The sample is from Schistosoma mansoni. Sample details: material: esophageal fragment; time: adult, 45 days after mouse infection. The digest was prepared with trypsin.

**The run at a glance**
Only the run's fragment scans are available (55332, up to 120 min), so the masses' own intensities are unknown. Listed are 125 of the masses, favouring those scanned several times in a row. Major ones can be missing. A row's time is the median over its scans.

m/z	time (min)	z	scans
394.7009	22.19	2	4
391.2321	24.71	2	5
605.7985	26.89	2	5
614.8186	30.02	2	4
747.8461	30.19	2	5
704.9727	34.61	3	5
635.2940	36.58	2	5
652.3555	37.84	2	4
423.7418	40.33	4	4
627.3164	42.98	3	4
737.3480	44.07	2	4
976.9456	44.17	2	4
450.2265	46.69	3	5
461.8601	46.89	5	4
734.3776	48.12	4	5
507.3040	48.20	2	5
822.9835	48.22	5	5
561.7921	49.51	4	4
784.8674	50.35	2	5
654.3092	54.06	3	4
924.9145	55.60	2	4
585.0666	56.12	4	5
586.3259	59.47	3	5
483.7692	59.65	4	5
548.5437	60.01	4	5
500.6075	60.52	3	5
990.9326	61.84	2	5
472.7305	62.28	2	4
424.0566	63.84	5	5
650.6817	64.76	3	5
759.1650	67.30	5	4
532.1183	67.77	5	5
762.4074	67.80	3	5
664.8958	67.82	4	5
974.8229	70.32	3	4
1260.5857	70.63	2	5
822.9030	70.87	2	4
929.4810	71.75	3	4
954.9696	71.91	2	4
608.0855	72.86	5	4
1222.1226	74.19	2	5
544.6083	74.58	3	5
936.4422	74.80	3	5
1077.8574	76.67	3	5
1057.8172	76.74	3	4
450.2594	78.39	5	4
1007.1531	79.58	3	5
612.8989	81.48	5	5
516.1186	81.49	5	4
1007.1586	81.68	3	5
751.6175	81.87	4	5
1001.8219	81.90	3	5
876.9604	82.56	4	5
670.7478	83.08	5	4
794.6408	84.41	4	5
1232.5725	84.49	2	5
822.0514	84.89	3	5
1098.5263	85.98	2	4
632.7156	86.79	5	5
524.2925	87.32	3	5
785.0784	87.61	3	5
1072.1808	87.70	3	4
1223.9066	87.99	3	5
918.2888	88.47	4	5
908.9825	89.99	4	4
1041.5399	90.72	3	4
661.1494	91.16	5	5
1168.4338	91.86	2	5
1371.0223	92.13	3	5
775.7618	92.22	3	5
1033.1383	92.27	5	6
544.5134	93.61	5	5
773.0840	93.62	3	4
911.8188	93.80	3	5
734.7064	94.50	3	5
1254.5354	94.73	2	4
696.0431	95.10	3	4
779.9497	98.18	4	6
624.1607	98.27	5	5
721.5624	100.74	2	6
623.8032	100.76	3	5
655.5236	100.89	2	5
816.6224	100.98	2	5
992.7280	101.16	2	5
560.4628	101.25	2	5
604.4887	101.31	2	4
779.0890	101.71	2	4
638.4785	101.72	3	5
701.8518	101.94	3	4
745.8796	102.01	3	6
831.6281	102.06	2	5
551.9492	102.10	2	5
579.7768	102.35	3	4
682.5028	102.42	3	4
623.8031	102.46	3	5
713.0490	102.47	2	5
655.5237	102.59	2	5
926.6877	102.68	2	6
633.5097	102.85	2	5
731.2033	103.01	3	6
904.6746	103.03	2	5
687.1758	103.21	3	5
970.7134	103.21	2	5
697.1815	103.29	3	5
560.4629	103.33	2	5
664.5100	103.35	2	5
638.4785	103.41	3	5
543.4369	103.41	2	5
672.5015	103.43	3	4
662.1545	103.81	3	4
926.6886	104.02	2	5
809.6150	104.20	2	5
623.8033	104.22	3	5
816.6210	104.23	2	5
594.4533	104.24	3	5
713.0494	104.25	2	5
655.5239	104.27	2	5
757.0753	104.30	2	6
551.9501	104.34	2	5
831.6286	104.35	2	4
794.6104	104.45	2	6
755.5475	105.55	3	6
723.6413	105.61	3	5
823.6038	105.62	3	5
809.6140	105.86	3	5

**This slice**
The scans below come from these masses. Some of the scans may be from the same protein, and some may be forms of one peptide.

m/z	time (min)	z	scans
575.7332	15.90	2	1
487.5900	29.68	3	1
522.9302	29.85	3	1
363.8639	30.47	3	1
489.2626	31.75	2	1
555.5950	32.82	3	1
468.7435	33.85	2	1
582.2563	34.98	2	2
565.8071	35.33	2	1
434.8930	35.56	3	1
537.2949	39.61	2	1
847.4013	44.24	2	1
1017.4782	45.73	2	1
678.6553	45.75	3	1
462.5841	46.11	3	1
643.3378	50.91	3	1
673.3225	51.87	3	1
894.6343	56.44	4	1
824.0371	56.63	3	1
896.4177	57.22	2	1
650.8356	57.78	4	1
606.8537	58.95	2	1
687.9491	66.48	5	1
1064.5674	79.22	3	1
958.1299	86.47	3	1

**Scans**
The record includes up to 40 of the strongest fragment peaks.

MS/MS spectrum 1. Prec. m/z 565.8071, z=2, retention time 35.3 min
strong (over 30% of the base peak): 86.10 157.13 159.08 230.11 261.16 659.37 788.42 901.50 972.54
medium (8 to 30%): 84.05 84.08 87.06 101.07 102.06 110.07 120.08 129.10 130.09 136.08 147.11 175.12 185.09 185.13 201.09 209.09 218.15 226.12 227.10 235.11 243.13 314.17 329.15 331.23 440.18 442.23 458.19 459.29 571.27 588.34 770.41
Call: SAALEAEQLAK [0.99]
Ions assigned: 159.08 = b2, 788.42 = y7, 230.11 = b3, 86.10 = Imm-L/I, 659.37 = y6, 901.50 = y8, 972.54 = y9, 157.13 = int(AL-CO), 84.08 = Imm-K-NH3, 129.10 = y1-H2O, 102.06 = Imm-E, 588.34 = y5, 329.15 = int(AEQ), 770.41 = y7-H2O, 185.13 = int(AL), 331.23 = y3, 147.11 = y1, 84.05 = Imm-E-H2O, 218.15 = y2, 130.09 = y1-NH3, 459.29 = y4, 101.07 = Imm-Q, 201.09 = int(EA), 314.17 = int(ALE), 243.13 = int(LE), 442.23 = int(AEQL), 458.19 = int(EAEQ)

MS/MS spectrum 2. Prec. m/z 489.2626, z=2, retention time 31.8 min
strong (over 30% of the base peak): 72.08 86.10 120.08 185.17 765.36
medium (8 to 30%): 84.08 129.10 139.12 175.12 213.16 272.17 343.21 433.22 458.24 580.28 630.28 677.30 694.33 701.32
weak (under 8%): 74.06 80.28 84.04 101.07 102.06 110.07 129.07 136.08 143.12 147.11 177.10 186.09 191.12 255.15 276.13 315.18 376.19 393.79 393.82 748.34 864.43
Call: LVANFGSNR [0.99]
Ions assigned: 765.36 = y7, 86.10 = Imm-L/I, 185.17 = a2, 120.08 = Imm-F, 72.08 = Imm-V, 694.33 = y6, 213.16 = b2, 580.28 = y5, 433.22 = y4, 175.12 = y1, 677.30 = y6-NH3, 748.34 = y7-NH3, 186.09 = int(AN), 864.43 = y8, 376.19 = y3

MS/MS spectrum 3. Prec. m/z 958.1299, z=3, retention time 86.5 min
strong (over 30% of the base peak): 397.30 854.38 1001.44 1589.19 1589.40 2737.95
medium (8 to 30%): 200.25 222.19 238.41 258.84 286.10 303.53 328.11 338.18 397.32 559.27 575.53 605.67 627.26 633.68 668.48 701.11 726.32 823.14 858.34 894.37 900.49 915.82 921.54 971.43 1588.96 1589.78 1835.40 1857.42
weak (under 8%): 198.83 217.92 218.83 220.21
Call: EGLGIVSMIPDDLSSENLFGAVC[Carbamidomethyl]EYR isolated at M+1 [0.60]
Ions assigned: 1001.44 = y8, 854.38 = y7, 627.26 = y4, 900.49 = b9, 328.11 = int(PDD), 726.32 = y5, 338.18 = y2

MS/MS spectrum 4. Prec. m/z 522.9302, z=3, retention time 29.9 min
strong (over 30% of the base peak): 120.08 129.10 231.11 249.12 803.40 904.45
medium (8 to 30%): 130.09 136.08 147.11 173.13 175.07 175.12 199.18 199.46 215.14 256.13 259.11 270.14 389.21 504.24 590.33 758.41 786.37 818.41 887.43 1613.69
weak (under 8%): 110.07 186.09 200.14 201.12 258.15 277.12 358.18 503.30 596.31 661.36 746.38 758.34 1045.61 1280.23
Call: EFVSSITGNKDNQK [0.99]
Ions assigned: 904.45 = y8, 803.40 = y7, 129.10 = y1-H2O, 120.08 = Imm-F, 249.12 = a2, 173.13 = int(SI-CO), 147.11 = y1, 887.43 = y8-NH3, 504.24 = y4, 130.09 = y1-NH3, 389.21 = y3, 215.14 = int(IT), 259.11 = b2-H2O, 786.37 = y7-NH3, 175.07 = int(SS), 596.31 = y11 2+, 201.12 = int(SI), 746.38 = y6, 358.18 = b3-H2O, 277.12 = b2, 258.15 = y2-NH3

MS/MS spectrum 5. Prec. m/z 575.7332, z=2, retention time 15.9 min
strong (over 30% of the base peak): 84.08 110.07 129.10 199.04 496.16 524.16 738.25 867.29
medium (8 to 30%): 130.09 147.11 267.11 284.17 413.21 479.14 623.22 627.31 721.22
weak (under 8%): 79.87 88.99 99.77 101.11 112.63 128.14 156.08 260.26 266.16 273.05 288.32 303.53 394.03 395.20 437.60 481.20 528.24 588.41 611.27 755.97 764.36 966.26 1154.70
Call: C[Pyro-carbamidomethyl]ENHVDEHK [0.75]
Ions assigned: 110.07 = Imm-H, 84.08 = Imm-K-NH3, 738.25 = b6, 129.10 = y1-H2O, 867.29 = b7, 524.16 = b4, 496.16 = a4, 147.11 = y1, 627.31 = y5, 130.09 = y1-NH3, 623.22 = b5, 721.22 = b6-NH3, 413.21 = y3, 284.17 = y2, 267.11 = int(EH), 395.20 = y3-H2O, 764.36 = y6, 481.20 = int(HVDE), 528.24 = y4, 101.11 = Imm-K, 273.05 = b2, 266.16 = y2-H2O

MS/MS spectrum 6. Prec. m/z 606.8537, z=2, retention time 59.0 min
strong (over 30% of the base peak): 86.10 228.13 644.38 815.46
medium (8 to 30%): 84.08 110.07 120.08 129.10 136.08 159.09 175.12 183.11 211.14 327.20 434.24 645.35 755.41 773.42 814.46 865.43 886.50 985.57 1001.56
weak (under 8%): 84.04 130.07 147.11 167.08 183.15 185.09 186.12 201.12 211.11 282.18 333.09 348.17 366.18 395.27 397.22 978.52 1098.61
Call: INVIEPLWTK [0.99]
Ions assigned: 86.10 = Imm-L/I, 228.13 = b2, 644.38 = y5, 755.41 = y6-H2O, 886.50 = y7, 434.24 = y3, 159.09 = Imm-W, 773.42 = y6, 327.20 = b3, 985.57 = y8, 129.10 = y1-H2O, 211.14 = int(PL), 84.08 = Imm-K-NH3, 211.11 = b2-NH3, 183.15 = int(PL-CO), 147.11 = y1, 397.22 = int(PLW), 84.04 = Imm-E-H2O

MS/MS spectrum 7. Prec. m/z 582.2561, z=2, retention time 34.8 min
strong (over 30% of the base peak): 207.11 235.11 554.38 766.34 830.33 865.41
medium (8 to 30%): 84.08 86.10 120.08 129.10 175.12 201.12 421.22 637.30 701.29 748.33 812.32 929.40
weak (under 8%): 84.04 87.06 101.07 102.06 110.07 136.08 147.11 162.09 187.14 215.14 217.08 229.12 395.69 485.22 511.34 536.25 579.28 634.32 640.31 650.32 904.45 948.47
Call: SFVETDM[Oxidation]YR [0.99]
Ions assigned: 207.11 = a2, 766.34 = y6-CH4SO, 865.41 = y7-CH4SO, 235.11 = b2, 830.33 = y6, 637.30 = y5-CH4SO, 701.29 = y5, 929.40 = y7, 120.08 = Imm-F, 421.22 = y3-CH4SO, 201.12 = int(VE-CO), 175.12 = y1, 812.32 = y6-H2O, 229.12 = int(VE), 485.22 = y3, 84.04 = Imm-E-H2O, 536.25 = y4-CH4SO, 102.06 = Imm-E, 217.08 = int(TD), 136.08 = Imm-Y

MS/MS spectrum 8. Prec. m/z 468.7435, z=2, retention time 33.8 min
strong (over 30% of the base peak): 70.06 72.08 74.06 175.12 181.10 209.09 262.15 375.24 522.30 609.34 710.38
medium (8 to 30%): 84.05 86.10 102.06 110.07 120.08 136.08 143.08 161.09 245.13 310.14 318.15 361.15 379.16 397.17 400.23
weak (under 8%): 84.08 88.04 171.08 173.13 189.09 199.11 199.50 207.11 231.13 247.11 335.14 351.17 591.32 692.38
Call: EPTSFISR [0.99]
Ions assigned: 609.34 = y5, 522.30 = y4, 375.24 = y3, 710.38 = y6, 74.06 = Imm-T, 262.15 = y2, 70.06 = Imm-P, 209.09 = b2-H2O, 175.12 = y1, 86.10 = Imm-L/I, 161.09 = int(TS-CO), 120.08 = Imm-F, 84.05 = Imm-E-H2O, 245.13 = y2-NH3, 310.14 = b3-H2O, 102.06 = a1, 397.17 = b4-H2O, 189.09 = int(TS), 171.08 = int(TS-H2O), 199.11 = a2, 692.38 = y6-H2O, 591.32 = y5-H2O

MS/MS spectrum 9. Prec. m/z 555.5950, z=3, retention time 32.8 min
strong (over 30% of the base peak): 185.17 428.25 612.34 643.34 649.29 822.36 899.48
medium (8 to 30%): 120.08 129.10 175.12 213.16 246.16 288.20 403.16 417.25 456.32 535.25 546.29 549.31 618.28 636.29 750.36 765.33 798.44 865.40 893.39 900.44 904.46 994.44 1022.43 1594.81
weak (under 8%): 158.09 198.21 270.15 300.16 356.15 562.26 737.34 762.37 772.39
Call: RFC[Carbamidomethyl]ATEGAEPEEIR [0.99]
Ions assigned: 643.34 = y5, 822.36 = b7, 865.40 = a8, 288.20 = y2, 175.12 = y1, 893.39 = b8, 765.33 = b6, 618.28 = b5-H2O, 546.29 = y4, 994.44 = a9, 417.25 = y3, 535.25 = b4, 1022.43 = b9, 636.29 = b5, 900.44 = y8, 120.08 = Imm-F, 772.39 = y6, 737.34 = a6, 356.15 = int(EPE), 158.09 = y1-NH3

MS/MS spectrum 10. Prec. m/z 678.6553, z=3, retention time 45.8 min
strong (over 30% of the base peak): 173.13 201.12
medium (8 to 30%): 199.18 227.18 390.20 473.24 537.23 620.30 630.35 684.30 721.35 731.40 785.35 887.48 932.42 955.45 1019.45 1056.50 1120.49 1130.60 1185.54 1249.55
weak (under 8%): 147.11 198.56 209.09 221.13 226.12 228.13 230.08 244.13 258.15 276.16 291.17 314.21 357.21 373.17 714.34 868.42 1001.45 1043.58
Call: SLLNDNKETSFTFM[Oxidation]NEK [0.99]
Ions assigned: 173.13 = a2, 201.12 = b2, 785.35 = y6, 684.30 = y5, 721.35 = y6-CH4SO, 620.30 = y5-CH4SO, 1019.45 = y8, 1185.54 = y10-CH4SO, 1056.50 = y9-CH4SO, 1120.49 = y9, 932.42 = y7, 1249.55 = y10, 473.24 = y4-CH4SO, 390.20 = y3, 537.23 = y4, 955.45 = y8-CH4SO, 258.15 = y2-H2O, 147.11 = y1, 868.42 = y7-CH4SO, 228.13 = int(LN), 314.21 = b3, 230.08 = int(ND), 373.17 = y3-NH3, 276.16 = y2
Looks chimeric with: LISGVGVTPEISGK, 2+, precursor 678.89. Ions: 227.18 = b2, 291.17 = y3, 630.35 = y6, 731.40 = y7, 887.48 = y9, 1043.58 = y11, 1130.60 = y12

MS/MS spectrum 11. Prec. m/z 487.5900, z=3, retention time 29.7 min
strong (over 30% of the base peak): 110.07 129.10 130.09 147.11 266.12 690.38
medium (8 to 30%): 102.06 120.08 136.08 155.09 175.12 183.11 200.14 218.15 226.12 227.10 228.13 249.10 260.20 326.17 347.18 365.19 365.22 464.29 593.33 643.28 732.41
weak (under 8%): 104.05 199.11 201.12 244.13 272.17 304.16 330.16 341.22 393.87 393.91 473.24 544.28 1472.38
Call: HQVYDKPEVFAK [0.99]
Ions assigned: 129.10 = y1-H2O, 110.07 = Imm-H, 690.38 = y6, 130.09 = y1-NH3, 266.12 = b2, 147.11 = y1, 120.08 = Imm-F, 228.13 = int(QV), 136.08 = Imm-Y, 200.14 = y2-H2O, 227.10 = int(PE), 326.17 = int(PEV), 643.28 = b5, 218.15 = y2, 365.19 = b3, 249.10 = b2-NH3, 365.22 = y3, 464.29 = y4, 593.33 = y5, 347.18 = b3-H2O, 183.11 = y3 2+, 102.06 = Imm-E, 199.11 = int(PE-CO), 473.24 = int(PEVF), 544.28 = int(PEVFA), 201.12 = y2-NH3, 244.13 = int(DK)

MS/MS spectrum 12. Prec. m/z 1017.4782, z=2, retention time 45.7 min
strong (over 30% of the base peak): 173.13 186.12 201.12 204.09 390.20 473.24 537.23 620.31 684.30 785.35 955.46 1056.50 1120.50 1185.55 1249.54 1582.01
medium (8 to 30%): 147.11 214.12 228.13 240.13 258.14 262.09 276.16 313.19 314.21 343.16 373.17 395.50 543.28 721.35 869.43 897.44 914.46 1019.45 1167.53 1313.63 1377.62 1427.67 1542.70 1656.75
The same neutral mass as scan 10, at another charge and at about the same time. The peaks in common include that scan's y2, y3, y4, y5, y6, y8, y9 and y10.
Call: SLLNDNKETSFTFM[Oxidation]NEK [0.99]
Ions assigned: 201.12 = b2, 173.13 = a2, 1056.50 = y9-CH4SO, 1185.55 = y10-CH4SO, 1249.54 = y10, 1120.50 = y9, 955.46 = y8-CH4SO, 390.20 = y3, 684.30 = y5, 473.24 = y4-CH4SO, 785.35 = y6, 620.31 = y5-CH4SO, 537.23 = y4, 1377.62 = y11, 147.11 = y1, 721.35 = y6-CH4SO, 258.14 = y2-H2O, 1019.45 = y8, 914.46 = b8, 1313.63 = y11-CH4SO, 343.16 = int(LND), 543.28 = b5, 314.21 = b3, 373.17 = y3-NH3, 1656.75 = y14-CH4SO, 1542.70 = y13-CH4SO, 276.16 = y2, 228.13 = int(LN), 262.09 = int(M[Oxidation]N)

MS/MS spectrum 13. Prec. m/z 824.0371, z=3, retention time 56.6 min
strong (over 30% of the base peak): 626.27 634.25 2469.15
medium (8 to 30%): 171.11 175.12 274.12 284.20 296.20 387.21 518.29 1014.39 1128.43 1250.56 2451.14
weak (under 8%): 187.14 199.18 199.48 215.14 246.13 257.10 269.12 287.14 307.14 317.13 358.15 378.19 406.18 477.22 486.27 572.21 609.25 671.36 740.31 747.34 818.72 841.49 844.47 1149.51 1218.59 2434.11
Call: LC[Carbamidomethyl]LVGQTIDDNLNNC[Carbamidomethyl]NPGNHAM [0.90]
Ions assigned: 626.27 = y6, 274.12 = b2, 387.21 = b3, 1128.43 = y10, 1014.39 = y9, 477.22 = int(PGNHA), 358.15 = y3, 740.31 = y7, 269.12 = int(NPG), 406.18 = int(PGNH), 287.14 = int(GQT), 486.27 = b4, 671.36 = b6, 246.13 = a2, 609.25 = y6-NH3

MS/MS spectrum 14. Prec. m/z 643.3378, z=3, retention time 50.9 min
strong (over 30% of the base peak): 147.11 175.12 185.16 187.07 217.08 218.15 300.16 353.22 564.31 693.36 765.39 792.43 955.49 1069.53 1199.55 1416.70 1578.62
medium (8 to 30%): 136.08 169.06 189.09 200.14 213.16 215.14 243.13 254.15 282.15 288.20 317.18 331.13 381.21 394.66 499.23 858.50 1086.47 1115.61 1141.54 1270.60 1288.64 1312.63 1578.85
Call: EGLVIEGDQEIREEIAK [0.99]
Ions assigned: 147.11 = y1, 218.15 = y2, 1416.70 = y12, 187.07 = b2, 300.16 = b3, 765.39 = y13 2+, 381.21 = b4-H2O, 169.06 = b2-H2O, 200.14 = y2-H2O, 282.15 = b3-H2O, 858.50 = y7, 1115.61 = y9

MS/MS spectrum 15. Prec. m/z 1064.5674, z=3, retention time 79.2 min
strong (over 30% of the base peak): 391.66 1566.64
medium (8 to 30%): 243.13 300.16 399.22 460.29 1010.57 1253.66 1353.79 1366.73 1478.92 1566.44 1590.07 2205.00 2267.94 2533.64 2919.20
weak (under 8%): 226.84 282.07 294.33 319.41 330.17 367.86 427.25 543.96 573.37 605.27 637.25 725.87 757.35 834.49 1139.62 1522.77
Call: IEGVLESSELVNQLNSILNEHQTAIITAR [0.90]
Ions assigned: 300.16 = b3, 1253.66 = y11, 243.13 = b2, 1366.73 = y12, 399.22 = b4, 1010.57 = y9, 460.29 = y4, 1139.62 = y10, 573.37 = y5, 330.17 = int(LES)

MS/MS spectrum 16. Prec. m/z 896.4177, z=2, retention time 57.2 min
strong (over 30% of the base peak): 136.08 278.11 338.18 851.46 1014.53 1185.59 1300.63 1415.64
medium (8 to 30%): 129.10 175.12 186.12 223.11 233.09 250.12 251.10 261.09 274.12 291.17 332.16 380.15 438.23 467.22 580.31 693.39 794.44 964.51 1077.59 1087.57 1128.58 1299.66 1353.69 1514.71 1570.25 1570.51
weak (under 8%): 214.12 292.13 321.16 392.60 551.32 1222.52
Call: YNVDDGNYGTLLEYR [0.99]
Ions assigned: 278.11 = b2, 136.08 = Imm-Y, 1415.64 = y12, 1185.59 = y10, 851.46 = y7, 1300.63 = y11, 1014.53 = y8, 338.18 = y2, 580.31 = y4, 1514.71 = y13, 693.39 = y5, 467.22 = y3, 175.12 = y1, 1128.58 = y9, 261.09 = b2-NH3, 794.44 = y6, 250.12 = a2, 186.12 = int(NV-CO), 321.16 = y2-NH3, 214.12 = int(NV)

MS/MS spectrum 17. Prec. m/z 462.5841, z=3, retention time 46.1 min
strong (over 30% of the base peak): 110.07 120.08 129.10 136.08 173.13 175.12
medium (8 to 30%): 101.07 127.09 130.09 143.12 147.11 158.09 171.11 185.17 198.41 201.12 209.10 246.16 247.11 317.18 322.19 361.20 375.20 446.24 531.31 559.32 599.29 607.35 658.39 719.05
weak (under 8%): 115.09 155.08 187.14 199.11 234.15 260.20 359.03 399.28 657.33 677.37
Call: AAAEAATAAVLAAER [0.90]
Ions assigned: 175.12 = y1, 559.32 = y5, 446.24 = y4, 658.39 = y6, 375.20 = y3, 158.09 = y1-NH3, 657.33 = b8, 115.09 = a2

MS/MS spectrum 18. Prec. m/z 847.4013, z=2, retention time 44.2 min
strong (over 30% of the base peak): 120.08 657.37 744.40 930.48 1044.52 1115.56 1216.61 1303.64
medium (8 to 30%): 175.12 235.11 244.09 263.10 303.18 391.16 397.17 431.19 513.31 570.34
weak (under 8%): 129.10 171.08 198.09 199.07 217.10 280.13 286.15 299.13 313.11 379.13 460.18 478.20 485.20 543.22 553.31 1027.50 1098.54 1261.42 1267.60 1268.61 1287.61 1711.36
Call: FDQSTANWSSGPIQR [0.99]
Ions assigned: 744.40 = y7, 1044.52 = y9, 1115.56 = y10, 930.48 = y8, 1303.64 = y12, 657.37 = y6, 1216.61 = y11, 120.08 = Imm-F, 570.34 = y5, 175.12 = y1, 263.10 = b2, 513.31 = y4, 391.16 = b3, 244.09 = int(DQ), 303.18 = y2, 235.11 = a2, 553.31 = y5-NH3, 1027.50 = y9-NH3, 1098.54 = y10-NH3, 478.20 = b4, 286.15 = y2-NH3, 460.18 = b4-H2O

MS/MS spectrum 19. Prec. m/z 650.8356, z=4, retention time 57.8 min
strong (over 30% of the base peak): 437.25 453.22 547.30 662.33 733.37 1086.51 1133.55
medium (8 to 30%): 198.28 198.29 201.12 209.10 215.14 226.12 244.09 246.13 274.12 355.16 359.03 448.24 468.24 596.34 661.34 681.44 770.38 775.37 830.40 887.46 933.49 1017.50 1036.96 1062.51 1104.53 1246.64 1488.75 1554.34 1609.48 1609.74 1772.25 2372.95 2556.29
Call: IC[Carbamidomethyl]QNEIKPQELIAC[Carbamidomethyl]LQSHPIHA isolated at M+1 [0.90]
Ions assigned: 1133.55 = y10, 437.25 = y4, 661.34 = y6, 1062.51 = y9, 274.12 = b2, 468.24 = int(PQEL), 1488.75 = y13, 1246.64 = y11, 355.16 = int(PQE), 246.13 = a2, 209.10 = y2-H2O

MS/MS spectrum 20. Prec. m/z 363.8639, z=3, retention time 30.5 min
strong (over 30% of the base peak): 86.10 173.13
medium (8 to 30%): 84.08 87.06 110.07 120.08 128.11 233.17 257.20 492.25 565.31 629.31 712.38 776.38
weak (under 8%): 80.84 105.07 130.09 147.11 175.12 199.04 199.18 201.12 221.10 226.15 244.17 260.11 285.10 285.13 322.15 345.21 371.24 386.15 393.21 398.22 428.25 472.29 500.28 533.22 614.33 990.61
Call: SIIFHM[Oxidation]TPK [0.99]
Ions assigned: 86.10 = Imm-L/I, 173.13 = a2, 629.31 = y5, 120.08 = Imm-F, 565.31 = y5-CH4SO, 110.07 = Imm-H, 776.38 = y6, 712.38 = y6-CH4SO, 84.08 = Imm-K-NH3, 492.25 = y4, 244.17 = y2, 285.13 = int(FH), 201.12 = b2, 428.25 = y4-CH4SO, 345.21 = y3, 147.11 = y1, 386.15 = int(HM[Oxidation]T), 226.15 = y2-H2O, 398.22 = int(IFH), 285.10 = int(HM[Oxidation]), 533.22 = int(FHM[Oxidation]T), 130.09 = y1-NH3

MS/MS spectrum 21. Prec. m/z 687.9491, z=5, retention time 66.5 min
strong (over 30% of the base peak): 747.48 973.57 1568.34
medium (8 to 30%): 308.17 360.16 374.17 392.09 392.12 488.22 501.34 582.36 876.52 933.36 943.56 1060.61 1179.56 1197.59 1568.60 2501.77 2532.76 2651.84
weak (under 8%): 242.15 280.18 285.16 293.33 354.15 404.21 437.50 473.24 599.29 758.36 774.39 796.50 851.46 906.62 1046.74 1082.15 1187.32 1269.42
Call: [Carbamidomethyl]-HLHITDHQGTPYGSSSPDFQLSPEFVLQLK [0.30] or H[Carbamidomethyl]LHITDHQGTPYGSSSPDFQLSPEFVLQLK [0.05]
Ions assigned for the first candidate: 973.57 = y8, 747.48 = y6, 1060.61 = y9, 501.34 = y4, 308.17 = b2, 1179.56 = b10-H2O, 488.22 = int(PDFQ), 374.17 = int(PEF), 1197.59 = b10, 360.16 = int(PDF), 876.52 = y7, 280.18 = a2, 242.15 = int(QL), 774.39 = b6, 473.24 = int(PEFV), 599.29 = b10 2+

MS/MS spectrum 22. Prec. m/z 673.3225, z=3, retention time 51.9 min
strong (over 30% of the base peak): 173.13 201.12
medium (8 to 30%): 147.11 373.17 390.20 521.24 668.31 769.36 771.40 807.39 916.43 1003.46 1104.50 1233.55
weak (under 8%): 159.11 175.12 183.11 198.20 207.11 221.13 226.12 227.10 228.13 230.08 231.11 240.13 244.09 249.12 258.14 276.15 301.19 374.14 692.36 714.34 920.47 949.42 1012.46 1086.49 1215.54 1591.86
Against scan 12, this peptide measures about 16.00 Da lighter. The peaks in common include scan 12's b2, y1, y2 and y3. Moved by the same mass: scan 12's y4 to 521.24, y5 to 668.31, y6 to 769.36, y8 to 1003.46, y9 to 1104.50.
Call: SLLNDNKETSFTFMNEK [0.99]
Ions assigned: 173.13 = a2, 201.12 = b2, 668.31 = y5, 769.36 = y6, 1104.50 = y9, 1003.46 = y8, 521.24 = y4, 390.20 = y3, 1233.55 = y10, 916.43 = y7, 373.17 = y3-NH3, 147.11 = y1, 249.12 = int(FT), 221.13 = int(FT-CO), 258.14 = y2-H2O, 228.13 = int(LN), 1215.54 = y10-H2O, 1086.49 = y9-H2O, 276.15 = y2, 230.08 = int(ND), 231.11 = int(FT-H2O), 244.09 = int(NE), 183.11 = b2-H2O

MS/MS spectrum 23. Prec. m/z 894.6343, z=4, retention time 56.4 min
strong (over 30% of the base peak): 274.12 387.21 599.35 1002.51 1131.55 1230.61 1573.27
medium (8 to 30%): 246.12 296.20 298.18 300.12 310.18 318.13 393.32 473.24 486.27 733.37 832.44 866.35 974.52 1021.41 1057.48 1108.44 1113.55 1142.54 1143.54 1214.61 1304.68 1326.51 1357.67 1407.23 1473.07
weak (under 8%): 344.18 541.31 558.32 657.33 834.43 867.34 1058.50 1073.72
Compared with scan 13, this peptide measures about 1105.42 Da heavier. Recurring here: that scan's b2, b3 and b4.
Call: LC[Carbamidomethyl]LVGQTIDDNLNNC[Carbamidomethyl]NPGNHAM[Oxidation]SC[Carbamidomethyl]IC[Carbamidomethyl]DYYK [0.90]
Ions assigned: 274.12 = b2, 387.21 = b3, 246.12 = a2, 310.18 = y2, 486.27 = b4, 473.24 = y3, 866.35 = y14 2+, 1108.44 = y8, 1326.51 = y10, 1021.41 = y7

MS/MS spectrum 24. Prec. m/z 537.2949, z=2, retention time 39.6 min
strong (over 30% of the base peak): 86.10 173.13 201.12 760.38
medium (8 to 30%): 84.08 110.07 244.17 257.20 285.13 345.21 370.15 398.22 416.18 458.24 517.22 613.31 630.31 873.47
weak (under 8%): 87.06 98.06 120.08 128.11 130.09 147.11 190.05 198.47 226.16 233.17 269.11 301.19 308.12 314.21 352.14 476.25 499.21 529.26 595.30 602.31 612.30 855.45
Compared with scan 20, the neutral mass is about 15.99 Da lighter. Shared peaks include that scan's b2, y1, y2 and y3. Moved by the same mass: scan 20's y4 to 476.25, y5 to 613.31, y6 to 760.38.
Call: SIIFHMTPK [0.99]
Ions assigned: 173.13 = a2, 86.10 = Imm-L/I, 201.12 = b2, 760.38 = y6, 873.47 = y7, 244.17 = y2, 398.22 = int(IFH), 613.31 = y5, 110.07 = Imm-H, 84.08 = Imm-K-NH3, 285.13 = int(FH), 345.21 = y3, 517.22 = int(FHMT), 370.15 = int(HMT), 416.18 = int(FHM), 458.24 = y4-H2O, 120.08 = Imm-F, 147.11 = y1, 529.26 = int(IFHM), 595.30 = y5-H2O, 476.25 = y4, 314.21 = b3, 269.11 = int(HM), 226.16 = y2-H2O, 352.14 = int(HMT-H2O), 855.45 = y7-H2O, 130.09 = y1-NH3

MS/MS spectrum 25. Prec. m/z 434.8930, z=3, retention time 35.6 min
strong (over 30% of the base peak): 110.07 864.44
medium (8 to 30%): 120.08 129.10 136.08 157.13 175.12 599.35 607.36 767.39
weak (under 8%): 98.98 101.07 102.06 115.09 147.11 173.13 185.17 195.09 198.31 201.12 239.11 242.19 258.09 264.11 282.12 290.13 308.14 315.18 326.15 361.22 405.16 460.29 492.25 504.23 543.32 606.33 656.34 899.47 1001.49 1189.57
Call: LSTHPC[Carbamidomethyl]FVSVR [0.99]
Ions assigned: 864.44 = y7, 110.07 = Imm-H, 767.39 = y6, 120.08 = Imm-F, 175.12 = y1, 607.36 = y5, 361.22 = y3, 239.11 = int(TH), 326.15 = int(STH), 460.29 = y4, 173.13 = a2, 308.14 = int(STH-H2O), 492.25 = y8-H2O 2+, 258.09 = int(PC[Carbamidomethyl]), 405.16 = int(PC[Carbamidomethyl]F), 1189.57 = y10, 1001.49 = y8, 504.23 = int(PC[Carbamidomethyl]FV), 201.12 = b2

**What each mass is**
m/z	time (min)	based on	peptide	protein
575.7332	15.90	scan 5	C[Pyro-carbamidomethyl]ENHVDEHK (uncertain)	PFN1, if the peptide is right
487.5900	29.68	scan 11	HQVYDKPEVFAK	TGc domain-containing protein (A0A5K4F480)
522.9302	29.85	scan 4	EFVSSITGNKDNQK	Putative heat shock protein (G4VJ99)
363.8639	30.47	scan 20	SIIFHM[Oxidation]TPK	PFN1
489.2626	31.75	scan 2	LVANFGSNR	TGc domain-containing protein (A0A5K4F480)
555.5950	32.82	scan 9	RFC[Carbamidomethyl]ATEGAEPEEIR	Protein quiver (G4VKC4)
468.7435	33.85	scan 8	EPTSFISR	PFN1
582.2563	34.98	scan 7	SFVETDM[Oxidation]YR	Protein quiver (G4VKC4)
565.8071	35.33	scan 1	SAALEAEQLAK	Fas-associated factor-related (G4V6D7)
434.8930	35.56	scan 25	LSTHPC[Carbamidomethyl]FVSVR	Putative heat shock protein (G4VJ99)
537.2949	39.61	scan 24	SIIFHMTPK	PFN1
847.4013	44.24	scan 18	FDQSTANWSSGPIQR	TGc domain-containing protein (A0A5K4F480)
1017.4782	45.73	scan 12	SLLNDNKETSFTFM[Oxidation]NEK	PFN1
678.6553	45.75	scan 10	SLLNDNKETSFTFM[Oxidation]NEK	PFN1
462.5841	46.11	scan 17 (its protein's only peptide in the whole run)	AAAEAATAAVLAAER	Putative polyglutamine binding protein (A0A3Q0KIW0) (rests on one peptide)
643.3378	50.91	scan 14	EGLVIEGDQEIREEIAK	Putative heat shock protein (G4VJ99)
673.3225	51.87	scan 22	SLLNDNKETSFTFMNEK	PFN1
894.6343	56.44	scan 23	LC[Carbamidomethyl]LVGQTIDDNLNNC[Carbamidomethyl]NPGNHAM[Oxidation]SC[Carbamidomethyl]IC[Carbamidomethyl]DYYK	PFN1
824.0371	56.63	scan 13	LC[Carbamidomethyl]LVGQTIDDNLNNC[Carbamidomethyl]NPGNHAM	PFN1
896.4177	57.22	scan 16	YNVDDGNYGTLLEYR	TGc domain-containing protein (A0A5K4F480)
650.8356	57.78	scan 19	IC[Carbamidomethyl]QNEIKPQELIAC[Carbamidomethyl]LQSHPIHA isolated at M+1	Glycerol-3-phosphate dehydrogenase [NAD(+)] (A0A5K4EZX0)
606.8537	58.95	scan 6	INVIEPLWTK	Putative heat shock protein (G4VJ99)
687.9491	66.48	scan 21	[Carbamidomethyl]-HLHITDHQGTPYGSSSPDFQLSPEFVLQLK (only a guess)	PFN1, if the peptide is right
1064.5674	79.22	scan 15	IEGVLESSELVNQLNSILNEHQTAIITAR	Fas-associated factor-related (G4V6D7)
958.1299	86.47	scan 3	EGLGIVSMIPDDLSSENLFGAVC[Carbamidomethyl]EYR isolated at M+1 (uncertain)	TGc domain-containing protein (A0A5K4F480), if the peptide is right

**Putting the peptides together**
- Scans 1 and 15: 2 peptides of Fas-associated factor-related (G4V6D7). These scans cover residues 289-317 and 357-367 of its 513 residues.
- Scans 2, 11, 16 and 18: 4 peptides of TGc domain-containing protein (A0A5K4F480). These scans cover residues 29-40, 803-817, 1187-1195 and 1544-1558 of its 1562 residues. Scan 3 may belong here too.
- Scans 4, 6, 14 and 25: 4 peptides of Putative heat shock protein (G4VJ99). These scans cover residues 166-179, 282-291, 441-457 and 594-604 of its 704 residues.
- Scans 7 and 9: 2 peptides of Protein quiver (G4VKC4). These scans cover residues 54-62 and 111-124 of its 177 residues.
- Scans 8, 10, 12, 13, 20, 22, 23 and 24: 5 peptides of Putative profilin splice variant 4 (PFN1, G4VTE3). These scans cover residues 51-67, 74-81 and 86-124 of its 128 residues. Scans 5 and 21 may belong here too.